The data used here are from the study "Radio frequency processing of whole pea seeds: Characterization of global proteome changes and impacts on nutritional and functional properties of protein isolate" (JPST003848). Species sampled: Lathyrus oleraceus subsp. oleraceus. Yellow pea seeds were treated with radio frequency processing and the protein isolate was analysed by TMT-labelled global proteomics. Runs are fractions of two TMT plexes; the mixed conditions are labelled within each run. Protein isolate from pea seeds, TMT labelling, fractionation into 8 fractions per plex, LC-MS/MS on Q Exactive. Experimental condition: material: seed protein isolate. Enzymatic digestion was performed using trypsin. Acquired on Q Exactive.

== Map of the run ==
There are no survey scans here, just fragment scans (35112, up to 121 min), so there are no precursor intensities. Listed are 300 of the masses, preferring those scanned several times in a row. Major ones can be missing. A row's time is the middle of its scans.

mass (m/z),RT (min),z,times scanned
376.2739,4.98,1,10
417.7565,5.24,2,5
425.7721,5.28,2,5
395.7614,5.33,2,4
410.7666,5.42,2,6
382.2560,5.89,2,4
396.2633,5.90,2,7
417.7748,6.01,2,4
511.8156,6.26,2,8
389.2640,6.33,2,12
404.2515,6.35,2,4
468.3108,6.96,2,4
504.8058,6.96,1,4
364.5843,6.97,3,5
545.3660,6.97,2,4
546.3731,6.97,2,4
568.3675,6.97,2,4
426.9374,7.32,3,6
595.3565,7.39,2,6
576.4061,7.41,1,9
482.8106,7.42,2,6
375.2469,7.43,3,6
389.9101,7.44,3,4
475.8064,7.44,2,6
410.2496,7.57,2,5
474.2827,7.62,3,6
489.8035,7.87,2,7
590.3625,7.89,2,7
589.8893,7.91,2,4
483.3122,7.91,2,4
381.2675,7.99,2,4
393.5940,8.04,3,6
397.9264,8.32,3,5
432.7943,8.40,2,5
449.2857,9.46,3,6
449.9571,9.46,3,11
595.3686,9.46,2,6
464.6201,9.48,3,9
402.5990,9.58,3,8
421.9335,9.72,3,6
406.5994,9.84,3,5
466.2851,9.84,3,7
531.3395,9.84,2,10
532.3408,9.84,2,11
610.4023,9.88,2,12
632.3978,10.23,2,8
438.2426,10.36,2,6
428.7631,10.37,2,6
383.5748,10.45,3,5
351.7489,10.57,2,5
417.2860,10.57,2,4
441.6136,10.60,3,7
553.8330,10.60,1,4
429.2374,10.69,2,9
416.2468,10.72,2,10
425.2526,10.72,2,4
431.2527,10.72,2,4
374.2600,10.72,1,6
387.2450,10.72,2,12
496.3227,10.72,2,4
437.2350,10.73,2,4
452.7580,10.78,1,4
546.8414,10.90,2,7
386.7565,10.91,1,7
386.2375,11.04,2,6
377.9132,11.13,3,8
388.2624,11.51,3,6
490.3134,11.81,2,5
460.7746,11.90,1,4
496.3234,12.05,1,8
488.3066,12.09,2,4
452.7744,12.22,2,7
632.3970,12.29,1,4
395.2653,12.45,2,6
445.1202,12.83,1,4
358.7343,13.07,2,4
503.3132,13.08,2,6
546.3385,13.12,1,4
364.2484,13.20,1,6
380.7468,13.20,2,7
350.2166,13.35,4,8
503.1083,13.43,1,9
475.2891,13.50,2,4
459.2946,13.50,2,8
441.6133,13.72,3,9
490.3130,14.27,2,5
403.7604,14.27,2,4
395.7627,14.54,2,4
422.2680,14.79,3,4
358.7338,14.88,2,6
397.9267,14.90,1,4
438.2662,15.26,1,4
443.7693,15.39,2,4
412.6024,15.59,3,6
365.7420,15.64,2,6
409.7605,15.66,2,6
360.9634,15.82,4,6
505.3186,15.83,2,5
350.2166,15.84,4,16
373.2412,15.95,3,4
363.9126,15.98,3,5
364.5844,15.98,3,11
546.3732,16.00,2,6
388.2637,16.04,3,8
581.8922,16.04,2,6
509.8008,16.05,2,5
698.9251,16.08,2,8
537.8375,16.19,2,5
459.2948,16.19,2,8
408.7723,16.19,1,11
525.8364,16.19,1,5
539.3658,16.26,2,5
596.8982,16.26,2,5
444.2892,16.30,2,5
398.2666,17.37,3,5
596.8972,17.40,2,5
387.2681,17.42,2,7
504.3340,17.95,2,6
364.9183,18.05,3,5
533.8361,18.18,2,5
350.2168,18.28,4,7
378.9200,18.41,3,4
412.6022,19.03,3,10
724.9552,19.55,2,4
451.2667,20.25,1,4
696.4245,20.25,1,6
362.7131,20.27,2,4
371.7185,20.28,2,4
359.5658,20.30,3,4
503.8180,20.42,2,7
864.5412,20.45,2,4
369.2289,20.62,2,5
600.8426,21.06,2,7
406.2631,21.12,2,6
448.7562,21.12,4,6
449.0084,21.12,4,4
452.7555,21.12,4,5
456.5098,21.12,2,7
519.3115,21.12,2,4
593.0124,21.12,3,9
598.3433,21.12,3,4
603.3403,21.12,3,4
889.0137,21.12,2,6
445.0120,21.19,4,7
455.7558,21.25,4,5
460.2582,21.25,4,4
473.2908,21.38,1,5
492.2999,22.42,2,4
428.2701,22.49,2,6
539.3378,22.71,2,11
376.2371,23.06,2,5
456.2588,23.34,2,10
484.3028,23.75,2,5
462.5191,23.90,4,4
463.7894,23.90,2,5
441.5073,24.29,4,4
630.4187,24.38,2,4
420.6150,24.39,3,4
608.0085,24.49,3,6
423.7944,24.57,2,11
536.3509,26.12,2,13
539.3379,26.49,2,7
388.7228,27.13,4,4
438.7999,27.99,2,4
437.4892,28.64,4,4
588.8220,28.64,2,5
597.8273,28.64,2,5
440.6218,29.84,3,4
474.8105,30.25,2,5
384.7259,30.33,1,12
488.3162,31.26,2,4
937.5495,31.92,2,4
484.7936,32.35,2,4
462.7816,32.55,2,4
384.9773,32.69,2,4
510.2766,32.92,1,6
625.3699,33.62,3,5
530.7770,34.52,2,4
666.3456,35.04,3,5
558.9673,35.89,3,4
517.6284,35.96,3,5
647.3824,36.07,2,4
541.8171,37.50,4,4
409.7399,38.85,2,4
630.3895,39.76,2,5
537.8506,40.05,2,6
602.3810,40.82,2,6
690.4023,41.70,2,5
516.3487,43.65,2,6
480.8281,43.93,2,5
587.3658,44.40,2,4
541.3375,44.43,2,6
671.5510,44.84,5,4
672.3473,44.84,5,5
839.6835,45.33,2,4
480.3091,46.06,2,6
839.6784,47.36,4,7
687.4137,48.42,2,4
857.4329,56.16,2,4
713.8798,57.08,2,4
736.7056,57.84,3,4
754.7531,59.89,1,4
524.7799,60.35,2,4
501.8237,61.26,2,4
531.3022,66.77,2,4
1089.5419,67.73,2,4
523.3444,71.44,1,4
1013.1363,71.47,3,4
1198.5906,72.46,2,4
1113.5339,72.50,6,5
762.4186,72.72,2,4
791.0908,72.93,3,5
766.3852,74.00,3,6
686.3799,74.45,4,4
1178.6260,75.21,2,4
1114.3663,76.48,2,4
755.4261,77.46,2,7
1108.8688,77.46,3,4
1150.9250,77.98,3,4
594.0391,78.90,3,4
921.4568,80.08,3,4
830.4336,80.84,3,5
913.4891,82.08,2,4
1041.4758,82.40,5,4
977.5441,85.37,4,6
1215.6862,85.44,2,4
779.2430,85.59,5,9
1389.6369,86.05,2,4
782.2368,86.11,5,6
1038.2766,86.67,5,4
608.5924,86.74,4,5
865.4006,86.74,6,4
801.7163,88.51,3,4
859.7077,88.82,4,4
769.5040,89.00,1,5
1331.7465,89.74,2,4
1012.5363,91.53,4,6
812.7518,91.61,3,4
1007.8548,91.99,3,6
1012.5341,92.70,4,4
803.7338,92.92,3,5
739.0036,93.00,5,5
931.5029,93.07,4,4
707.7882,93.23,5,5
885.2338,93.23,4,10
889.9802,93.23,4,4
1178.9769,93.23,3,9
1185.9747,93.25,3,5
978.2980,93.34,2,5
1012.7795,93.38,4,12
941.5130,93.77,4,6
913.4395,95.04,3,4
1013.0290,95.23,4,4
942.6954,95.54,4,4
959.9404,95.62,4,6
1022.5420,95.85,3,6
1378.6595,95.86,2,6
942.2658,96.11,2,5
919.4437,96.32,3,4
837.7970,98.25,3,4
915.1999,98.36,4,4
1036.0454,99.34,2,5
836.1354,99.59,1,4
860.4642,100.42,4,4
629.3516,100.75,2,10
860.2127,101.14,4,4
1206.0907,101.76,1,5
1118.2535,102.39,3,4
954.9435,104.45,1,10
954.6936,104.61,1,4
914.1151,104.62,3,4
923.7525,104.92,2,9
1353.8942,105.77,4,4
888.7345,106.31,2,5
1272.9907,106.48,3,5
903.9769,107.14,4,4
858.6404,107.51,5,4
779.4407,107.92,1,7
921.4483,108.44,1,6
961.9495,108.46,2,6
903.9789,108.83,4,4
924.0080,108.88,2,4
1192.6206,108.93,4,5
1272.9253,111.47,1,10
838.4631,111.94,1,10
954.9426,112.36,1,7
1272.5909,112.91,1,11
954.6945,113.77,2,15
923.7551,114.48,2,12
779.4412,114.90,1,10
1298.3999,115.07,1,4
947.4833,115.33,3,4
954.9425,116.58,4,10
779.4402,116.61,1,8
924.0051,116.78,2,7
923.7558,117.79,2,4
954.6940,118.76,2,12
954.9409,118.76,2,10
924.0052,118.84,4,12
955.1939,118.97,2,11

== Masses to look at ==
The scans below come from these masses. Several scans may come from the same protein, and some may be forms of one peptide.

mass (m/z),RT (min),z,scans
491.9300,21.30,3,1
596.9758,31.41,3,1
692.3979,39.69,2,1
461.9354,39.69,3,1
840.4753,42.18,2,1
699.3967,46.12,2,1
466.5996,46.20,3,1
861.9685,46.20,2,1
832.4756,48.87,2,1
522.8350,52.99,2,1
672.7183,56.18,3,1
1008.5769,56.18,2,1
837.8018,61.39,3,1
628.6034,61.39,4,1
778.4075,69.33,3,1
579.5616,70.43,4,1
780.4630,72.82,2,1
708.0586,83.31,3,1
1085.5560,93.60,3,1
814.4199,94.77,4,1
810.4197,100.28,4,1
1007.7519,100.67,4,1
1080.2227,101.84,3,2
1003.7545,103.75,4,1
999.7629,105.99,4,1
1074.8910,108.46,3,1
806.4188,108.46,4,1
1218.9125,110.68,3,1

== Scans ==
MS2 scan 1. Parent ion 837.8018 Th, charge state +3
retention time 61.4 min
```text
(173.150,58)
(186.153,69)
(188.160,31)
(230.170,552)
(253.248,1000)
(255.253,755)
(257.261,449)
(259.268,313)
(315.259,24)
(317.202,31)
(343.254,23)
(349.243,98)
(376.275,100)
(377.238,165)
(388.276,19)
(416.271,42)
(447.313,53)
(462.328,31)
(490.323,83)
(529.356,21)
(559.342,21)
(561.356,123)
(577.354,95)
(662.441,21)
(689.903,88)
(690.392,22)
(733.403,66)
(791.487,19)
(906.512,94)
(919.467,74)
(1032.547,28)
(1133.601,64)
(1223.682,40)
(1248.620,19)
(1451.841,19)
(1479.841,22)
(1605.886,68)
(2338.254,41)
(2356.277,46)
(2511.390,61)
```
Peak assignments:
- 376.275: y1
- 447.313: y2
- 561.356: y3
- 733.403: y5
- 919.467: y7
- 1032.547: y8
- 1133.601: y9
- 1248.620: y10
- 1605.886: y11
- 377.238: b1
- 490.323: b2
- 577.354: b3
- 791.487: b5
- 906.512: b6
- 689.903: b8(2+)
- 1479.841: b9
- 559.342: b3-H2O
- 349.243: a1
- 462.328: a2
- 1451.841: a9
- 2511.390: p
- 230.170: intact tag
Proposed peptides:
#1 [TMT6plex]-FLSLTDK[TMT6plex]DTLGEGDNAK[TMT6plex], 99%

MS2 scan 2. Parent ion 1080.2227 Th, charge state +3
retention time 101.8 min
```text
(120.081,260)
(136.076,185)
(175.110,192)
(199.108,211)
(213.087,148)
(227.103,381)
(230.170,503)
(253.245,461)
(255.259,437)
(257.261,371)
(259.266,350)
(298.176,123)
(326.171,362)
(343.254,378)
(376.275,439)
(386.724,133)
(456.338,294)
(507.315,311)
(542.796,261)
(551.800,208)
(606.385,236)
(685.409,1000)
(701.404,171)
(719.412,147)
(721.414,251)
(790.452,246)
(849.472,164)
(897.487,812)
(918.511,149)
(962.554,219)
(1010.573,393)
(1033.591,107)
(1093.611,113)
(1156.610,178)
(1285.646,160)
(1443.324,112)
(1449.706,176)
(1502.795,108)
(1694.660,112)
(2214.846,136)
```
Peak assignments:
- 376.275: y1
- 507.315: y2
- 606.385: y3
- 721.414: y4
- 849.472: y5
- 962.554: y6
- 1033.591: y7
- 343.254: b1
- 456.338: b2
- 685.409: b4
- 897.487: b6
- 1010.573: b7
- 199.108: int. PE-CO
- 213.087: int. DP
- 227.103: int. PE
- 326.171: int. PDL
- 120.081: Imm-F
- 230.170: intact tag
Proposed peptides:
#1 [TMT6plex]-ILNDPDLMTAFSDPEVM[Oxidation]AALQDVMK[TMT6plex], 55%
#2 [TMT6plex]-ILNDPDLM[Oxidation]TAFSDPEVMAALQDVMK[TMT6plex], 45%

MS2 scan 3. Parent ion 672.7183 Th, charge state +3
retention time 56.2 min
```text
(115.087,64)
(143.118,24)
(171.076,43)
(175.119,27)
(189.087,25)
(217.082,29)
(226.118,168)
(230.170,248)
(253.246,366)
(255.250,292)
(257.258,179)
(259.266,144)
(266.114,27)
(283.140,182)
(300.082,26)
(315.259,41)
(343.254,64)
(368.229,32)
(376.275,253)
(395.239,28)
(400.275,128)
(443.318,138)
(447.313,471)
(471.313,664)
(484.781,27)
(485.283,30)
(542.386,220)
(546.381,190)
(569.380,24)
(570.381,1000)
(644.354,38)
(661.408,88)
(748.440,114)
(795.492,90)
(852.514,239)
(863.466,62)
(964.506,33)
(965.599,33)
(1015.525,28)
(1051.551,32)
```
Peak assignments:
- 376.275: y1
- 447.313: y2
- 546.381: y3
- 661.408: y4
- 748.440: y5
- 863.466: y6
- 964.506: y7
- 1051.551: y8
- 343.254: b1
- 400.275: b2
- 471.313: b3
- 570.381: b4
- 795.492: b6
- 852.514: b7
- 965.599: b8
- 315.259: a1
- 443.318: a3
- 542.386: a4
- 171.076: int. ST-H2O
- 189.087: int. ST
- 217.082: int. TD
- 226.118: int. PQ
- 283.140: int. PQG
- 230.170: intact tag
Proposed peptides:
#1 [TMT6plex]-IGAVPQGLSTDSDVAK[TMT6plex], 99%

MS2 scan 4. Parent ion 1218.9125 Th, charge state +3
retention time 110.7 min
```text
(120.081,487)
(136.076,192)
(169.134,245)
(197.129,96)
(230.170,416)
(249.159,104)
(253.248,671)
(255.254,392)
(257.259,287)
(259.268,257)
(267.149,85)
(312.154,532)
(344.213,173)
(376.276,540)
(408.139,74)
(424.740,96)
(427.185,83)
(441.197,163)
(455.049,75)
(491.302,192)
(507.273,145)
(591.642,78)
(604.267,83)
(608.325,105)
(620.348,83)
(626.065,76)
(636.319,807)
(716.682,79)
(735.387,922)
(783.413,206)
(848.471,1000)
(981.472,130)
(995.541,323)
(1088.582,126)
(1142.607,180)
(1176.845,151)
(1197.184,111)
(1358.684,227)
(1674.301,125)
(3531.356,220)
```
Peak assignments:
- 376.276: y1
- 491.302: y2
- 620.348: y3
- 783.413: y4
- 344.213: b1
- 507.273: b2
- 636.319: b3
- 735.387: b4
- 848.471: b5
- 995.541: b6
- 1142.607: b7
- 1358.684: b9
- 981.472: y6-CH4SO
- 608.325: a3
- 169.134: int. PV-CO
- 197.129: int. PV
- 312.154: int. DPV
- 408.139: int. DEY
- 427.185: int. DPVD
- 441.197: int. PVDE
- 120.081: Imm-F
- 136.076: Imm-Y
- 230.170: intact tag
Proposed peptides:
#1 [TMT6plex]-NYEVIFFTDPVDEYLMQYLM[Oxidation]DYEDK[TMT6plex], 60%
#2 [TMT6plex]-NYEVIFFTDPVDEYLM[Oxidation]QYLMDYEDK[TMT6plex], 35%

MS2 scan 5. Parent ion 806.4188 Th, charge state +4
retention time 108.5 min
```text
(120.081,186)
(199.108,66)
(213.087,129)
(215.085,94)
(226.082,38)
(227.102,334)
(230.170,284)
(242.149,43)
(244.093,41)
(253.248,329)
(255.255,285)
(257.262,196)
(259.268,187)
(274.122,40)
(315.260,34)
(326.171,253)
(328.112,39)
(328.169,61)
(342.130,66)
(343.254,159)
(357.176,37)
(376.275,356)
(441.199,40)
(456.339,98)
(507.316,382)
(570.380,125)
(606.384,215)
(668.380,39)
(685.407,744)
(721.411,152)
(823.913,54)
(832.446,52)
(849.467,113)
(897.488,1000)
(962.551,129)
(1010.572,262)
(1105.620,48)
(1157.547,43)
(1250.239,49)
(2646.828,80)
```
Peak assignments:
- 376.275: y1
- 507.316: y2
- 606.384: y3
- 721.411: y4
- 849.467: y5
- 962.551: y6
- 343.254: b1
- 456.339: b2
- 570.380: b3
- 685.407: b4
- 897.488: b6
- 1010.572: b7
- 832.446: y5-NH3
- 668.380: b4-NH3
- 315.260: a1
- 199.108: int. PE-CO
- 213.087: int. DP
- 227.102: int. PE
- 242.149: int. LQ
- 244.093: int. QD
- 274.122: int. MAA
- 326.171: int. PDL
- 328.112: int. DPD
- 342.130: int. DPE
- 357.176: int. LQD
- 441.199: int. DPDL
- 120.081: Imm-F
- 230.170: intact tag
Proposed peptides:
#1 [TMT6plex]-ILNDPDLMTAFSDPEVMAALQDVMK[TMT6plex], 99%

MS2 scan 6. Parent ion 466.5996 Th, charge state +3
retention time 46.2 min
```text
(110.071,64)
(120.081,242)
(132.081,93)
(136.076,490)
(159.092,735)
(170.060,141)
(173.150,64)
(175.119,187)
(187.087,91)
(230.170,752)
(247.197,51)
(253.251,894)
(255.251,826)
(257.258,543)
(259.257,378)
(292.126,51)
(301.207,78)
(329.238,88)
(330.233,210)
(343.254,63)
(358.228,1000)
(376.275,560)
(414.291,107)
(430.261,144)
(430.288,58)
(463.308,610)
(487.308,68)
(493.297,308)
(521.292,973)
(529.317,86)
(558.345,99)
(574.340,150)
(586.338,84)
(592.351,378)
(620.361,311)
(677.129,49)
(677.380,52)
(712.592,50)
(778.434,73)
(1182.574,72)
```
Peak assignments:
- 376.275: y1
- 463.308: y2
- 592.351: y3
- 778.434: y4
- 358.228: b1
- 521.292: b2
- 620.361: b3
- 574.340: y3-H2O
- 330.233: a1
- 493.297: a2
- 136.076: Imm-Y
- 159.092: Imm-W
- 230.170: intact tag
Proposed peptides:
#1 [TMT6plex]-QYVWESK[TMT6plex], 99%

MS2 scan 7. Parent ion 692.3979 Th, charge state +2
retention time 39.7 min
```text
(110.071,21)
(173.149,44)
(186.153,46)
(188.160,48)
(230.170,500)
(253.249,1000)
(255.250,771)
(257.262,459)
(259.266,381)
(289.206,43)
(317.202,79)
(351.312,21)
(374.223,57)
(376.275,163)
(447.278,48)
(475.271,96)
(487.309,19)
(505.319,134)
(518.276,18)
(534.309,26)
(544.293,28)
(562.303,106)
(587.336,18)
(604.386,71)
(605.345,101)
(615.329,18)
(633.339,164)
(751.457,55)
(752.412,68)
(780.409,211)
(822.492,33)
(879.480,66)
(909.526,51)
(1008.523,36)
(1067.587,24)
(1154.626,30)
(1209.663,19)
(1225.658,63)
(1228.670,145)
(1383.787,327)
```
Peak assignments:
- 376.275: y1
- 505.319: y2
- 604.386: y3
- 751.457: y4
- 822.492: y5
- 909.526: y6
- 1067.587: y8
- 317.202: b1
- 374.223: b2
- 475.271: b3
- 562.303: b4
- 633.339: b5
- 780.409: b6
- 879.480: b7
- 1008.523: b8
- 487.309: y2-H2O
- 544.293: b4-H2O
- 615.329: b5-H2O
- 289.206: a1
- 447.278: a3
- 534.309: a4
- 605.345: a5
- 752.412: a6
- 1383.787: p
- 230.170: intact tag
Proposed peptides:
#1 [TMT6plex]-SGTSAFVEK[TMT6plex], 99%

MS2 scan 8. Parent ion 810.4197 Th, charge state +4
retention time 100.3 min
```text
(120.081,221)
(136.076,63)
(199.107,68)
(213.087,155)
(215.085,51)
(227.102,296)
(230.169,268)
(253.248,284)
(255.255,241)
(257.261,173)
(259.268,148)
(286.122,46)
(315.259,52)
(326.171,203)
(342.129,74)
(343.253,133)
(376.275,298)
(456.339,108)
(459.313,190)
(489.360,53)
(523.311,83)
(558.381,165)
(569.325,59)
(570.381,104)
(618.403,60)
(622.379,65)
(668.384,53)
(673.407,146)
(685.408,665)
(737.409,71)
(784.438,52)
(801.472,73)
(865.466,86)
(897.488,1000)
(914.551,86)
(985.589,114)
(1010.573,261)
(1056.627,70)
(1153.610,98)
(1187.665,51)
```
Relative to scan 5, the neutral mass is about 16.00 Da heavier. Recurring here: that scan's b1, b2, b3, b4, b6, b7 and y1. Moved by the same mass: scan 5's y2 to 523.311, y3 to 622.379, y4 to 737.409, y5 to 865.466.
Peak assignments:
- 376.275: y1
- 523.311: y2
- 622.379: y3
- 737.409: y4
- 865.466: y5
- 343.253: b1
- 456.339: b2
- 570.381: b3
- 685.408: b4
- 897.488: b6
- 1010.573: b7
- 459.313: y2-CH4SO
- 558.381: y3-CH4SO
- 673.407: y4-CH4SO
- 801.472: y5-CH4SO
- 914.551: y6-CH4SO
- 985.589: y7-CH4SO
- 1056.627: y8-CH4SO
- 1187.665: y9-CH4SO
- 668.384: b4-NH3
- 315.259: a1
- 199.107: int. PE-CO
- 213.087: int. DP
- 227.102: int. PE
- 326.171: int. PDL
- 342.129: int. DPE
- 120.081: Imm-F
- 230.169: intact tag
Proposed peptides:
#1 [TMT6plex]-ILNDPDLMTAFSDPEVMAALQDVM[Oxidation]K[TMT6plex], 90%

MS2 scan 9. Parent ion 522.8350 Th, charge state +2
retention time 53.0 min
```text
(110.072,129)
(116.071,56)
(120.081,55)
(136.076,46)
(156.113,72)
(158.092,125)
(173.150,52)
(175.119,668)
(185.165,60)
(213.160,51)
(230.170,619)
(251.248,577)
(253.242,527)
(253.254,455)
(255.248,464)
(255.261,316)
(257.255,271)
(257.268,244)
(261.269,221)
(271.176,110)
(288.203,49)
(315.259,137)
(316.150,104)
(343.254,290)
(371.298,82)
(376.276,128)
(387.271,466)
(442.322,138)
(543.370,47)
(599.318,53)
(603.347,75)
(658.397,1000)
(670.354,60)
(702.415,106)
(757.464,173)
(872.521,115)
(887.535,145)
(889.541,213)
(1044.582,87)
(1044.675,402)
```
Peak assignments:
- 175.119: y1
- 288.203: y2
- 387.271: y3
- 603.347: y5
- 702.415: y6
- 343.254: b1
- 442.322: b2
- 543.370: b3
- 658.397: b4
- 757.464: b5
- 158.092: y1-NH3
- 271.176: y2-NH3
- 315.259: a1
- 316.150: int. VTD
- 230.170: intact tag
Proposed peptides:
#1 [TMT6plex]-LVTDVLR, 99%

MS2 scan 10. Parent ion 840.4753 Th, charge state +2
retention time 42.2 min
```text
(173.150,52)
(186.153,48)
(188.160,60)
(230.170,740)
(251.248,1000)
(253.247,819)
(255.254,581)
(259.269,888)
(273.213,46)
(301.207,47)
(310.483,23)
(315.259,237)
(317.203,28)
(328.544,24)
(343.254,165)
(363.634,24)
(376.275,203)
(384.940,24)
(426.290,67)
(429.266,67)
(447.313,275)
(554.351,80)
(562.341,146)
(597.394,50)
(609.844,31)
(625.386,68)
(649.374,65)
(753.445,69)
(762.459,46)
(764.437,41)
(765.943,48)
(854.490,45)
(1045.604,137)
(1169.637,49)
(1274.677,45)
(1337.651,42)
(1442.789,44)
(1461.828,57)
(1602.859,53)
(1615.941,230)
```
Peak assignments:
- 376.275: y1
- 447.313: y2
- 562.341: y3
- 649.374: y4
- 762.459: y5
- 343.254: b1
- 426.290: b2-CH4SO
- 554.351: b3-CH4SO
- 625.386: b4-CH4SO
- 753.445: b5-CH4SO
- 854.490: b6-CH4SO
- 1169.637: b9-CH4SO
- 315.259: a1
- 230.170: intact tag
Proposed peptides:
#1 [TMT6plex]-IM[Oxidation]QAQTLSDAK[TMT6plex], 99%

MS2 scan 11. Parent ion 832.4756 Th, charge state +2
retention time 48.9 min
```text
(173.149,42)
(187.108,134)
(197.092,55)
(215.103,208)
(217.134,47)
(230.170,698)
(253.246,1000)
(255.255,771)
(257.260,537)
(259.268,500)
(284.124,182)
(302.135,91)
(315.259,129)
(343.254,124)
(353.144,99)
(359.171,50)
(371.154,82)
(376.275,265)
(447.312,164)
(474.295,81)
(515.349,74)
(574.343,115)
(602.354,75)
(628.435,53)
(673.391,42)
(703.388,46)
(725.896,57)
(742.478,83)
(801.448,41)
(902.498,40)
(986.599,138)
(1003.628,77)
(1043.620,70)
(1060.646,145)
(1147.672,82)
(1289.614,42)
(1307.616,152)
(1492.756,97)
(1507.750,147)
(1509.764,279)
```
Relative to scan 10, this peptide measures about 16.00 Da lighter. Recurring here: scan 10's b1, y1 and y2.
Peak assignments:
- 376.275: y1
- 447.312: y2
- 343.254: b1
- 474.295: b2
- 602.354: b3
- 673.391: b4
- 801.448: b5
- 902.498: b6
- 315.259: a1
- 230.170: intact tag
Proposed peptides:
#1 [TMT6plex]-IMQAQTLSDAK[TMT6plex], 90%

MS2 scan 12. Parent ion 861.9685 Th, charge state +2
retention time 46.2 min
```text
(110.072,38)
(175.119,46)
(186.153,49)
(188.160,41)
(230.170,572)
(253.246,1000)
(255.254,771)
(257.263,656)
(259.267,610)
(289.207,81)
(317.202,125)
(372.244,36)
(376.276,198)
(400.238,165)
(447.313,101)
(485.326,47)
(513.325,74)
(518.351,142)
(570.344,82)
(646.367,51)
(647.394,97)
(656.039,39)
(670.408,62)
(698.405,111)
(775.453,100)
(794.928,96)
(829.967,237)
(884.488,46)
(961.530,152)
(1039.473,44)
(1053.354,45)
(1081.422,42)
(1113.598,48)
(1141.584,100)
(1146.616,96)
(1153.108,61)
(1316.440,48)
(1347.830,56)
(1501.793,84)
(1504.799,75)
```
Peak assignments:
- 376.276: y1
- 447.313: y2
- 518.351: y3
- 647.394: y4
- 775.453: y5
- 961.530: y6
- 1146.616: y8
- 317.202: b1
- 400.238: b2-CH4SO
- 513.325: b3-CH4SO
- 570.344: b4-CH4SO
- 698.405: b5-CH4SO
- 884.488: b6-CH4SO
- 1141.584: b8-CH4SO
- 289.207: a1
- 829.967: p-CH4SO(2+)
- 230.170: intact tag
Proposed peptides:
#1 [TMT6plex]-SM[Oxidation]LGQWQEAAK[TMT6plex], 99%

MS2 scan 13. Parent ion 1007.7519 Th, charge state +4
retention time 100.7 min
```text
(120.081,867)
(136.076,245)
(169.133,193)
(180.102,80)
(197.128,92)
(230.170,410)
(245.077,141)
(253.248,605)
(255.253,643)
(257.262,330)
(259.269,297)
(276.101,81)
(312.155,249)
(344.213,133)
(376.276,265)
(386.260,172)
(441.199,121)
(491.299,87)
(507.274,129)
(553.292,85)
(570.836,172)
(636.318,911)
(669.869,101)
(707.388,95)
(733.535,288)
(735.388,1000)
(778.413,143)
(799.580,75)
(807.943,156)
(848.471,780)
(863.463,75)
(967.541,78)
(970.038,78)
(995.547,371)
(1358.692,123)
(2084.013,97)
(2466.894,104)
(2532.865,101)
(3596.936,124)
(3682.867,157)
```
Peak assignments:
- 376.276: y1
- 733.535: y2
- 570.836: y5(2+)
- 344.213: b1
- 507.274: b2
- 636.318: b3
- 735.388: b4
- 848.471: b5
- 995.547: b6
- 1358.692: b9
- 707.388: a4
- 967.541: a6
- 169.133: int. PV-CO
- 197.128: int. PV
- 245.077: int. DE
- 276.101: int. M[Oxidation]Q
- 312.155: int. DPV
- 441.199: int. PVDE
- 120.081: Imm-F
- 136.076: Imm-Y
- 230.170: intact tag
Proposed peptides:
#1 [TMT6plex]-NYEVIFFTDPVDEYLM[Oxidation]QYLM[Oxidation]DYEDK[TMT6plex]K[TMT6plex], 90%

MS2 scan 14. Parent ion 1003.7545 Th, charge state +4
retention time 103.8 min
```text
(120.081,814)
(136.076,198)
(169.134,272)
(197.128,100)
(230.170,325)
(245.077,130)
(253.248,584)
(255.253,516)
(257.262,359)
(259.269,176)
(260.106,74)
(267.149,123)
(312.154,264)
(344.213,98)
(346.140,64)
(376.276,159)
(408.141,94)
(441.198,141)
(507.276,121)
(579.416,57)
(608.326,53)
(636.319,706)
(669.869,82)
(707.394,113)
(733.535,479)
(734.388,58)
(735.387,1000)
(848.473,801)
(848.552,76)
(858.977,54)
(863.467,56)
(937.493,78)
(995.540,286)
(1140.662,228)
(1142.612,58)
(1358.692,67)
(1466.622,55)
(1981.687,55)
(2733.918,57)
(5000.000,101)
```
Peak assignments:
- 376.276: y1
- 733.535: y2
- 1140.662: y5
- 344.213: b1
- 507.276: b2
- 636.319: b3
- 735.387: b4
- 848.473: b5
- 995.540: b6
- 1142.612: b7
- 1358.692: b9
- 608.326: a3
- 707.394: a4
- 169.134: int. PV-CO
- 197.128: int. PV
- 245.077: int. DE
- 260.106: int. MQ
- 312.154: int. DPV
- 408.141: int. DEY
- 441.198: int. PVDE
- 120.081: Imm-F
- 136.076: Imm-Y
- 230.170: intact tag
Proposed peptides:
#1 [TMT6plex]-NYEVIFFTDPVDEYLMQYLM[Oxidation]DYEDK[TMT6plex]K[TMT6plex], 50%
#2 [TMT6plex]-NYEVIFFTDPVDEYLM[Oxidation]QYLMDYEDK[TMT6plex]K[TMT6plex], 40%

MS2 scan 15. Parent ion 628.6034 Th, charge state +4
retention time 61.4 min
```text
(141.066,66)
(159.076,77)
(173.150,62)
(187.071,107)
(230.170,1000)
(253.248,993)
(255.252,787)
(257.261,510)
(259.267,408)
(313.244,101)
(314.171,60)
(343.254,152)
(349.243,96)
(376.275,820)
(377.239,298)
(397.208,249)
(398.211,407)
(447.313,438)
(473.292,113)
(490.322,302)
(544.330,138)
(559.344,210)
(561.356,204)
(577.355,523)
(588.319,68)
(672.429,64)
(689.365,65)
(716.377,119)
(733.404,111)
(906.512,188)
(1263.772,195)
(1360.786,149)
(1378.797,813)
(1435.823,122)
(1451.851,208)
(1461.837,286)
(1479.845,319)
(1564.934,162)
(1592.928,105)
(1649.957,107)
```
The same neutral mass as scan 1, in a different charge state and at about the same time. Recurring here: that scan's b2, b3, b6, b9, y1, y2, y3 and y5.
Peak assignments:
- 376.275: y1
- 447.313: y2
- 561.356: y3
- 733.404: y5
- 377.239: b1
- 490.322: b2
- 577.355: b3
- 906.512: b6
- 1263.772: b7
- 1378.797: b8
- 1479.845: b9
- 1592.928: b10
- 1649.957: b11
- 544.330: y3-NH3
- 716.377: y5-NH3
- 559.344: b3-H2O
- 672.429: b4-H2O
- 1360.786: b8-H2O
- 1461.837: b9-H2O
- 349.243: a1
- 1451.851: a9
- 1564.934: a10
- 159.076: int. GE-CO
- 187.071: int. GE
- 473.292: int. DK[TMT6plex]
- 588.319: int. DK[TMT6plex]D
- 689.365: int. TDK[TMT6plex]D
- 230.170: intact tag
Proposed peptides:
#1 [TMT6plex]-FLSLTDK[TMT6plex]DTLGEGDNAK[TMT6plex], 99%

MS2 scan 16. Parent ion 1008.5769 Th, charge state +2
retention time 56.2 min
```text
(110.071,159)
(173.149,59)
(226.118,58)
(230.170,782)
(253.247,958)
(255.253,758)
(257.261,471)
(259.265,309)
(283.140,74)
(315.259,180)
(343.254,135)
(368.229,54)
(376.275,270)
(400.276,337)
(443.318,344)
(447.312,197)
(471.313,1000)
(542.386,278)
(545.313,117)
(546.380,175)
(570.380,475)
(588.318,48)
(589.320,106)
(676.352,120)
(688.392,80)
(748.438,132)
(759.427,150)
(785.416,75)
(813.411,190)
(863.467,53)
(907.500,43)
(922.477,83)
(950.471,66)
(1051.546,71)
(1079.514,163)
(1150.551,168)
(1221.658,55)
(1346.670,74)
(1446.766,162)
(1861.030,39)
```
The same neutral mass as scan 3, at another charge and at about the same time. Shared peaks include scan 3's b3, b4, y1, y2, y3, y5, y6 and y8.
Peak assignments:
- 376.275: y1
- 447.312: y2
- 546.380: y3
- 748.438: y5
- 863.467: y6
- 1051.546: y8
- 1221.658: y10
- 1446.766: y12
- 343.254: b1
- 400.276: b2
- 471.313: b3
- 570.380: b4
- 315.259: a1
- 443.318: a3
- 542.386: a4
- 283.140: int. PQG
- 230.170: intact tag
Proposed peptides:
#1 [TMT6plex]-IGAVPQGLSTDSDVAK[TMT6plex], 99%

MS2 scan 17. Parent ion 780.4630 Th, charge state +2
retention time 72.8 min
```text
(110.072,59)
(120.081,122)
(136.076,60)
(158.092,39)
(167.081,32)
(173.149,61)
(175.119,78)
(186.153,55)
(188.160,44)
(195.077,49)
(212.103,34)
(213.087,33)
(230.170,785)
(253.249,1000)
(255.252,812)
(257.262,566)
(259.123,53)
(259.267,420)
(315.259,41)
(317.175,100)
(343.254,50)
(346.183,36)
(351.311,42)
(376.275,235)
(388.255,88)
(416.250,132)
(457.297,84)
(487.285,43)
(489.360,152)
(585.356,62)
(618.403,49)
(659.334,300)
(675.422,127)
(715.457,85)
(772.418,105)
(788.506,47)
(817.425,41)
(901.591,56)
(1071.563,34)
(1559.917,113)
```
Peak assignments:
- 376.275: y1
- 489.360: y2
- 618.403: y3
- 675.422: y4
- 788.506: y5
- 901.591: y6
- 416.250: b1
- 487.285: b2
- 659.334: b4
- 772.418: b5
- 1071.563: b8
- 388.255: a1
- 1559.917: p
- 230.170: intact tag
Proposed peptides:
#1 [TMT6plex]-WAGDIIGELK[TMT6plex], 99%

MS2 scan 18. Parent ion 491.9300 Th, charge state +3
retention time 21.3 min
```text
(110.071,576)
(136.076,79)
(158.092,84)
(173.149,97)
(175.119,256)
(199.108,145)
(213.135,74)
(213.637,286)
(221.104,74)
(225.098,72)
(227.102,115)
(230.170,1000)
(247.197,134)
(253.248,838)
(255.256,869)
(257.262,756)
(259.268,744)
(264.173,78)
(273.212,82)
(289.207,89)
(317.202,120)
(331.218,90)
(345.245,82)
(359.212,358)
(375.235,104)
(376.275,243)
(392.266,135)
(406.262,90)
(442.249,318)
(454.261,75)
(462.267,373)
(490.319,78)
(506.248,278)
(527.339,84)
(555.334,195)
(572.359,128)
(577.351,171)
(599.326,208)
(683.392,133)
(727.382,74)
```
Peak assignments:
- 175.119: y1
- 375.235: y3
- 462.267: y4
- 599.326: y5
- 727.382: y6
- 359.212: b1
- 506.248: b2
- 158.092: y1-NH3
- 442.249: b2-CH4SO
- 555.334: b3-CH4SO
- 683.392: b4-CH4SO
- 331.218: a1
- 110.071: Imm-H
- 230.170: intact tag
Proposed peptides:
#1 [TMT6plex]-EM[Oxidation]LQQHSSLR, 99%

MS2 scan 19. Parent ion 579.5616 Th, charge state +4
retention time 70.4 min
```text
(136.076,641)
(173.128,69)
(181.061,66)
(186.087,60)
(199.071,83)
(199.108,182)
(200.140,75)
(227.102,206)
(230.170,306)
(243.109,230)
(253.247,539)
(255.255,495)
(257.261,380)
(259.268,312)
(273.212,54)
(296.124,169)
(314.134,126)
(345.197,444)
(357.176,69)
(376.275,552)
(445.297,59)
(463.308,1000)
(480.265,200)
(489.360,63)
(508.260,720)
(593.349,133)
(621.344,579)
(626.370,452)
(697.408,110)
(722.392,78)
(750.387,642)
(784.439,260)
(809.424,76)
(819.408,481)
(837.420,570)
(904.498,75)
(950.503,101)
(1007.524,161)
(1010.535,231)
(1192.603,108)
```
Peak assignments:
- 376.275: y1
- 463.308: y2
- 626.370: y3
- 697.408: y4
- 784.439: y5
- 1010.535: y7
- 345.197: b1
- 508.260: b2
- 621.344: b3
- 750.387: b4
- 837.420: b5
- 950.503: b6
- 1007.524: b7
- 1192.603: b9
- 445.297: y2-H2O
- 819.408: b5-H2O
- 480.265: a2
- 593.349: a3
- 722.392: a4
- 809.424: a5
- 186.087: int. AN
- 199.108: int. PE-CO
- 227.102: int. PE
- 243.109: int. GAN
- 296.124: int. PES-H2O
- 314.134: int. PES
- 136.076: Imm-Y
- 230.170: intact tag
Proposed peptides:
#1 [TMT6plex]-DYLESLGANLPESAYSK[TMT6plex], 99%

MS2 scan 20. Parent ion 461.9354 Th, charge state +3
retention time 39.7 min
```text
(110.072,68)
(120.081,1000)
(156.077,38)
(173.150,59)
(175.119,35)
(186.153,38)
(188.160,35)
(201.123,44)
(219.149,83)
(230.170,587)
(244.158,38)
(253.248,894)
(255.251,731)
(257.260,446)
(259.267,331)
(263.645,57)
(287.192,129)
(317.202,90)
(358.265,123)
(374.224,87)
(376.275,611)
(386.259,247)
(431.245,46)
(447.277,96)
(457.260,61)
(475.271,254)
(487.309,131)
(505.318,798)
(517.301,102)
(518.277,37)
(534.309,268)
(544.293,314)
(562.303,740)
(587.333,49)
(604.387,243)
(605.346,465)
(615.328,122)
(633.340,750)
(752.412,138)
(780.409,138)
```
The same neutral mass as scan 7, at another charge and at about the same time. Shared peaks include scan 7's b2, b3, b4, b5, b6, y1, y2 and y3.
Peak assignments:
- 376.275: y1
- 505.318: y2
- 604.387: y3
- 317.202: b1
- 374.224: b2
- 475.271: b3
- 562.303: b4
- 633.340: b5
- 780.409: b6
- 358.265: y1-H2O
- 487.309: y2-H2O
- 244.158: y2-H2O(2+)
- 457.260: b3-H2O
- 544.293: b4-H2O
- 615.328: b5-H2O
- 447.277: a3
- 534.309: a4
- 605.346: a5
- 752.412: a6
- 120.081: Imm-F
- 230.170: intact tag
Proposed peptides:
#1 [TMT6plex]-SGTSAFVEK[TMT6plex], 99%

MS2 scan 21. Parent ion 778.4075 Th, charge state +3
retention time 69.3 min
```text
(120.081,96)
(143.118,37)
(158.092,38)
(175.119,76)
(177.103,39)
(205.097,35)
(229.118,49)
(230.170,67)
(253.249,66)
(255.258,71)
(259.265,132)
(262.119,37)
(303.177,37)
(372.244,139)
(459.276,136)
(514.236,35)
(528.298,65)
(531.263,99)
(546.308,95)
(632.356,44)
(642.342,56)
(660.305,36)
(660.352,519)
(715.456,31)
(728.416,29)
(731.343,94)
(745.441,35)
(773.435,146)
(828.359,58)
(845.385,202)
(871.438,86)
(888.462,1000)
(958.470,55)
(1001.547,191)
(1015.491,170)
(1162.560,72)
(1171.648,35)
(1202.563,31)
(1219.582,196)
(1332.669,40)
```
Peak assignments: no ion series assigned
Proposed peptides: none found

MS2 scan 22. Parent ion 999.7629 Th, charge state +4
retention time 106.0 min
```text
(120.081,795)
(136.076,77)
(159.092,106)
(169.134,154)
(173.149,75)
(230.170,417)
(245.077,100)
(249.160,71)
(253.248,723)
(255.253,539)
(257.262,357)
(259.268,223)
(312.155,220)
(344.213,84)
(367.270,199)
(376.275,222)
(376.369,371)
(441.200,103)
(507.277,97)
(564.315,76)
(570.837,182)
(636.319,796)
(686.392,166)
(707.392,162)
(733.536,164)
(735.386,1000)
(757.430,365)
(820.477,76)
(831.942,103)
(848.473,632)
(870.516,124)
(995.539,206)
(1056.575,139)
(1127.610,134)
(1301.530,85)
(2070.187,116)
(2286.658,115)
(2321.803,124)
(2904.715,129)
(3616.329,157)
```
Compared with scan 13, the neutral mass is about 31.96 Da lighter. Recurring here: that scan's b2, b3, b4, b5, b6, y1, y2 and y5(2+).
Peak assignments:
- 376.275: y1
- 733.536: y2
- 367.270: y2(2+)
- 570.837: y5(2+)
- 831.942: y9(2+)
- 344.213: b1
- 507.277: b2
- 636.319: b3
- 735.386: b4
- 848.473: b5
- 995.539: b6
- 707.392: a4
- 820.477: a5
- 245.077: int. DE
- 312.155: int. DPV
- 441.200: int. PVDE
- 120.081: Imm-F
- 136.076: Imm-Y
- 230.170: intact tag
Proposed peptides:
#1 [TMT6plex]-NYEVIFFTDPVDEYLMQYLMDYEDK[TMT6plex]K[TMT6plex], 90%

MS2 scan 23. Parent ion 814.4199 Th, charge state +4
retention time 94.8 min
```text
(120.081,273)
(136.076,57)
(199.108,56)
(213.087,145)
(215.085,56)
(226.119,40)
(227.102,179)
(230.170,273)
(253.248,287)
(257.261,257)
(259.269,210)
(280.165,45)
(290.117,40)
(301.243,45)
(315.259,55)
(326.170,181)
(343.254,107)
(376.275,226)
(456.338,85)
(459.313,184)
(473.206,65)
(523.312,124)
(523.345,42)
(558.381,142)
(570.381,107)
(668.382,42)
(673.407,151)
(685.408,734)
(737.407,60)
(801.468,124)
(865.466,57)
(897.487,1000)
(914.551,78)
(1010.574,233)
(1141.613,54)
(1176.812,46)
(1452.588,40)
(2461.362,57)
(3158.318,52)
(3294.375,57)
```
Relative to scan 8, this peptide measures about 16.00 Da heavier. The peaks in common include that scan's b3, b4, b6, b7, y1, y2, y4 and y5.
Peak assignments:
- 376.275: y1
- 523.312: y2
- 737.407: y4
- 865.466: y5
- 343.254: b1
- 456.338: b2
- 570.381: b3
- 685.408: b4
- 897.487: b6
- 1010.574: b7
- 1141.613: b8
- 459.313: y2-CH4SO
- 558.381: y3-CH4SO
- 673.407: y4-CH4SO
- 801.468: y5-CH4SO
- 914.551: y6-CH4SO
- 668.382: b4-NH3
- 315.259: a1
- 199.108: int. PE-CO
- 213.087: int. DP
- 227.102: int. PE
- 290.117: int. M[Oxidation]AA
- 326.170: int. PDL
- 473.206: int. PEVM[Oxidation]
- 120.081: Imm-F
- 230.170: intact tag
Proposed peptides:
#1 [TMT6plex]-ILNDPDLMTAFSDPEVM[Oxidation]AALQDVM[Oxidation]K[TMT6plex], 85%
#2 none of these, 15%

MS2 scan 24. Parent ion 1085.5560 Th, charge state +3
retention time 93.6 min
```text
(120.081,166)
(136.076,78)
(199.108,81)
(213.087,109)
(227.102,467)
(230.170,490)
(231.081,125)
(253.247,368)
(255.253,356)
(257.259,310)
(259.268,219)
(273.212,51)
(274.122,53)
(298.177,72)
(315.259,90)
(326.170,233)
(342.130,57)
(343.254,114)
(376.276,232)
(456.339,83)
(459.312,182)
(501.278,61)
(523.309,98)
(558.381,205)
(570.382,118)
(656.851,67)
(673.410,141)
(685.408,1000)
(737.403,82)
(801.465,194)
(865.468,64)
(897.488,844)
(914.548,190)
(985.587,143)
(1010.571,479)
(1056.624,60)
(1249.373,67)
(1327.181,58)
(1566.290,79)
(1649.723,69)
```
The same neutral mass as scan 23, at another charge. The peaks in common include that scan's b3, b4, b6, b7, y1, y2, y4 and y5.
Peak assignments:
- 376.276: y1
- 523.309: y2
- 737.403: y4
- 865.468: y5
- 343.254: b1
- 456.339: b2
- 570.382: b3
- 685.408: b4
- 897.488: b6
- 1010.571: b7
- 459.312: y2-CH4SO
- 558.381: y3-CH4SO
- 673.410: y4-CH4SO
- 801.465: y5-CH4SO
- 914.548: y6-CH4SO
- 985.587: y7-CH4SO
- 1056.624: y8-CH4SO
- 315.259: a1
- 199.108: int. PE-CO
- 213.087: int. DP
- 227.102: int. PE
- 326.170: int. PDL
- 342.130: int. DPE
- 120.081: Imm-F
- 230.170: intact tag
Proposed peptides:
#1 [TMT6plex]-ILNDPDLMTAFSDPEVM[Oxidation]AALQDVM[Oxidation]K[TMT6plex], 55%
#2 [TMT6plex]-ILNDPDLM[Oxidation]TAFSDPEVMAALQDVM[Oxidation]K[TMT6plex], 30%

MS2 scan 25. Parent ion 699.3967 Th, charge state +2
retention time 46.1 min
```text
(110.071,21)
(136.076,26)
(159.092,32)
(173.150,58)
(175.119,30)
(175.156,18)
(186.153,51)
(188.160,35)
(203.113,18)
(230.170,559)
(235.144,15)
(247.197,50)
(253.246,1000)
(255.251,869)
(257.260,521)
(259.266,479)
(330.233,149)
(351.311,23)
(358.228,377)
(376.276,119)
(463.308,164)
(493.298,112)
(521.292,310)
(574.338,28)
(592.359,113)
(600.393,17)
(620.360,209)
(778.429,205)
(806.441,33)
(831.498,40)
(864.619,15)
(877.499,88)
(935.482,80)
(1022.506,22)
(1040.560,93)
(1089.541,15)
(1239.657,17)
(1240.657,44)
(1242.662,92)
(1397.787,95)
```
Same neutral mass as scan 6, in a different charge state and at about the same time. Shared peaks include scan 6's b1, b2, b3, y1, y2 and y4.
Peak assignments:
- 376.276: y1
- 463.308: y2
- 778.429: y4
- 877.499: y5
- 1040.560: y6
- 358.228: b1
- 521.292: b2
- 620.360: b3
- 806.441: b4
- 935.482: b5
- 1022.506: b6
- 574.338: y3-H2O
- 330.233: a1
- 493.298: a2
- 1397.787: p
- 136.076: Imm-Y
- 159.092: Imm-W
- 230.170: intact tag
Proposed peptides:
#1 [TMT6plex]-QYVWESK[TMT6plex], 99%

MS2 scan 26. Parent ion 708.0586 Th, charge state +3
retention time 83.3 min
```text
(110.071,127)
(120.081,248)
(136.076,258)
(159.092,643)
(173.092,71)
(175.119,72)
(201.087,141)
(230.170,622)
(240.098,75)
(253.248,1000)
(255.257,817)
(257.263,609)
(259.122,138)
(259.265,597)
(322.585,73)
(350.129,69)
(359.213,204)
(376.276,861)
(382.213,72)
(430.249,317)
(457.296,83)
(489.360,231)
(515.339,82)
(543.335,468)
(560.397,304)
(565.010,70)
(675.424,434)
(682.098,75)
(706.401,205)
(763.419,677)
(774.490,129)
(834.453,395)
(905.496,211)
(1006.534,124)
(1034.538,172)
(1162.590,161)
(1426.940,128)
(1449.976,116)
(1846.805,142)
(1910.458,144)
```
Peak assignments:
- 376.276: y1
- 489.360: y2
- 560.397: y3
- 675.424: y4
- 774.490: y5
- 359.213: b1
- 430.249: b2
- 543.335: b3
- 706.401: b4
- 763.419: b5
- 834.453: b6
- 905.496: b7
- 1034.538: b8
- 1162.590: b9
- 515.339: a3
- 1006.534: a8
- 173.092: int. AE-CO
- 201.087: int. AE
- 136.076: Imm-Y
- 159.092: Imm-W
- 230.170: intact tag
Proposed peptides:
#1 [TMT6plex]-EALYGAAEQWVDALK[TMT6plex], 99%

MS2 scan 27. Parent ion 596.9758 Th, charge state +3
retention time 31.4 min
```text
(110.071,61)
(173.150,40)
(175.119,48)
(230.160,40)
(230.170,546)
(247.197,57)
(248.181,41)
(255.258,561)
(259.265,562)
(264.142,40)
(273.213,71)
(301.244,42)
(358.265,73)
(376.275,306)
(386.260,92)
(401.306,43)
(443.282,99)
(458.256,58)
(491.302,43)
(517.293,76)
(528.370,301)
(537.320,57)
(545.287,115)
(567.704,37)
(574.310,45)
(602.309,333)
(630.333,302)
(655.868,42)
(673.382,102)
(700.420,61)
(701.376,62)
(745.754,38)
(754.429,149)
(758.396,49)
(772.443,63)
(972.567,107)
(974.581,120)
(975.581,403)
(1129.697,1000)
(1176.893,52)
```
Peak assignments:
- 175.119: y1
- 630.333: y8
- 458.256: b3
- 545.287: b4
- 602.309: b5
- 701.376: b6
- 758.396: b7
- 517.293: a4
- 574.310: a5
- 673.382: a6
- 230.170: intact tag
Proposed peptides:
#1 [TMT6plex]-GGNSGVGSGSGIGGGGGGIR, 90%

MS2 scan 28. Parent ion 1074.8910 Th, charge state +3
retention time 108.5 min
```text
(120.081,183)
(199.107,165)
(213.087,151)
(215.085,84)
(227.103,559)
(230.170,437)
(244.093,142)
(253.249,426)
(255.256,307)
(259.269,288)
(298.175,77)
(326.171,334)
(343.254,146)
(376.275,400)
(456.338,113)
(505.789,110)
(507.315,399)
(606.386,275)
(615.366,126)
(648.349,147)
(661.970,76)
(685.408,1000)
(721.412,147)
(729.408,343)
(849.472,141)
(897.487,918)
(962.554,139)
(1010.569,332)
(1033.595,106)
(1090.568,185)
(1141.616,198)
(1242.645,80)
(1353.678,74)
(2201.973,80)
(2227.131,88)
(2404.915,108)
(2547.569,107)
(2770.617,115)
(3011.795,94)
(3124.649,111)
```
Same neutral mass as scan 5, in a different charge state and at about the same time. Shared peaks include scan 5's b6, b7, y1, y2, y3, y4, y5 and y6.
Peak assignments:
- 376.275: y1
- 507.315: y2
- 606.386: y3
- 721.412: y4
- 849.472: y5
- 962.554: y6
- 1033.595: y7
- 343.254: b1
- 456.338: b2
- 685.408: b4
- 897.487: b6
- 1010.569: b7
- 1141.616: b8
- 199.107: int. PE-CO
- 213.087: int. DP
- 227.103: int. PE
- 244.093: int. QD
- 326.171: int. PDL
- 120.081: Imm-F
- 230.170: intact tag
Proposed peptides:
#1 [TMT6plex]-ILNDPDLMTAFSDPEVMAALQDVMK[TMT6plex], 99%

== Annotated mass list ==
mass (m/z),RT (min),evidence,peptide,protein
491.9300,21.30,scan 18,[TMT6plex]-EM[Oxidation]LQQHSSLR,Endoplasmin homolog (A0A9D4VYL1)
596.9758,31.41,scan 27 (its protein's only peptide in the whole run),[TMT6plex]-GGNSGVGSGSGIGGGGGGIR,RRM domain-containing protein (A0A9D5AHU2) (rests on one peptide)
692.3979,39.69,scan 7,[TMT6plex]-SGTSAFVEK[TMT6plex],Endoplasmin homolog (A0A9D4VYL1)
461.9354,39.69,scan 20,[TMT6plex]-SGTSAFVEK[TMT6plex],Endoplasmin homolog (A0A9D4VYL1)
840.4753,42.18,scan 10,[TMT6plex]-IM[Oxidation]QAQTLSDAK[TMT6plex],Endoplasmin homolog (A0A9D4VYL1)
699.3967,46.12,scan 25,[TMT6plex]-QYVWESK[TMT6plex],Endoplasmin homolog (A0A9D4VYL1)
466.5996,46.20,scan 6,[TMT6plex]-QYVWESK[TMT6plex],Endoplasmin homolog (A0A9D4VYL1)
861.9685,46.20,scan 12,[TMT6plex]-SM[Oxidation]LGQWQEAAK[TMT6plex],STI1 domain-containing protein (A0A9D4XES0)
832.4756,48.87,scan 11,[TMT6plex]-IMQAQTLSDAK[TMT6plex],Endoplasmin homolog (A0A9D4VYL1)
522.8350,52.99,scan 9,[TMT6plex]-LVTDVLR,Glycosyltransferase (A0A1U9W136)
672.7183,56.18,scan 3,[TMT6plex]-IGAVPQGLSTDSDVAK[TMT6plex],Endoplasmin homolog (A0A9D4VYL1)
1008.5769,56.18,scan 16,[TMT6plex]-IGAVPQGLSTDSDVAK[TMT6plex],Endoplasmin homolog (A0A9D4VYL1)
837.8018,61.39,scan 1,[TMT6plex]-FLSLTDK[TMT6plex]DTLGEGDNAK[TMT6plex],Endoplasmin homolog (A0A9D4VYL1)
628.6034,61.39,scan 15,[TMT6plex]-FLSLTDK[TMT6plex]DTLGEGDNAK[TMT6plex],Endoplasmin homolog (A0A9D4VYL1)
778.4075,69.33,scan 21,unknown,-
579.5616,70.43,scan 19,[TMT6plex]-DYLESLGANLPESAYSK[TMT6plex],STI1 domain-containing protein (A0A9D4XES0)
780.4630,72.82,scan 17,[TMT6plex]-WAGDIIGELK[TMT6plex],Glycosyltransferase (A0A1U9W136)
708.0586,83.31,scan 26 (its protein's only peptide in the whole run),[TMT6plex]-EALYGAAEQWVDALK[TMT6plex],Prostaglandin E synthase 2 (A0A9D4WJT1) (rests on one peptide)
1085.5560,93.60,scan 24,[TMT6plex]-ILNDPDLMTAFSDPEVM[Oxidation]AALQDVM[Oxidation]K[TMT6plex] (site uncertain),STI1 domain-containing protein (A0A9D4XES0)
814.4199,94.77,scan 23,[TMT6plex]-ILNDPDLMTAFSDPEVM[Oxidation]AALQDVM[Oxidation]K[TMT6plex],STI1 domain-containing protein (A0A9D4XES0)
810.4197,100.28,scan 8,[TMT6plex]-ILNDPDLMTAFSDPEVMAALQDVM[Oxidation]K[TMT6plex],STI1 domain-containing protein (A0A9D4XES0)
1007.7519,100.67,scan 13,[TMT6plex]-NYEVIFFTDPVDEYLM[Oxidation]QYLM[Oxidation]DYEDK[TMT6plex]K[TMT6plex],Endoplasmin homolog (A0A9D4VYL1)
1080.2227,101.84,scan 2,[TMT6plex]-ILNDPDLMTAFSDPEVM[Oxidation]AALQDVMK[TMT6plex] (site uncertain),STI1 domain-containing protein (A0A9D4XES0)
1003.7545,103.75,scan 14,[TMT6plex]-NYEVIFFTDPVDEYLMQYLM[Oxidation]DYEDK[TMT6plex]K[TMT6plex] (site uncertain),Endoplasmin homolog (A0A9D4VYL1)
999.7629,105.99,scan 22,[TMT6plex]-NYEVIFFTDPVDEYLMQYLMDYEDK[TMT6plex]K[TMT6plex],Endoplasmin homolog (A0A9D4VYL1)
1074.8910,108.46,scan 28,[TMT6plex]-ILNDPDLMTAFSDPEVMAALQDVMK[TMT6plex],STI1 domain-containing protein (A0A9D4XES0)
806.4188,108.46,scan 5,[TMT6plex]-ILNDPDLMTAFSDPEVMAALQDVMK[TMT6plex],STI1 domain-containing protein (A0A9D4XES0)
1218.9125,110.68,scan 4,[TMT6plex]-NYEVIFFTDPVDEYLMQYLM[Oxidation]DYEDK[TMT6plex] (site uncertain),Endoplasmin homolog (A0A9D4VYL1)

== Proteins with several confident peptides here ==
- Scans 1, 3, 4, 6, 7, 10, 11, 13, 14, 15, 16, 18, 20, 22 and 25: 8 peptides of Endoplasmin homolog (KIW84_060072, A0A9D4VYL1). These scans cover residues 48-63, 122-138, 176-184, 222-228, 459-468, 594-619 and 689-699 of its 817 residues.
- Scans 2, 5, 8, 12, 19, 23, 24 and 28: 3 peptides of STI1 domain-containing protein (KIW84_042089, A0A9D4XES0). These scans cover residues 33-49, 193-203 and 388-412 of its 441 residues.
- Scans 9 and 17: 2 peptides of Glycosyltransferase (A0A1U9W136). These scans cover residues 117-126 and 390-396 of its 480 residues.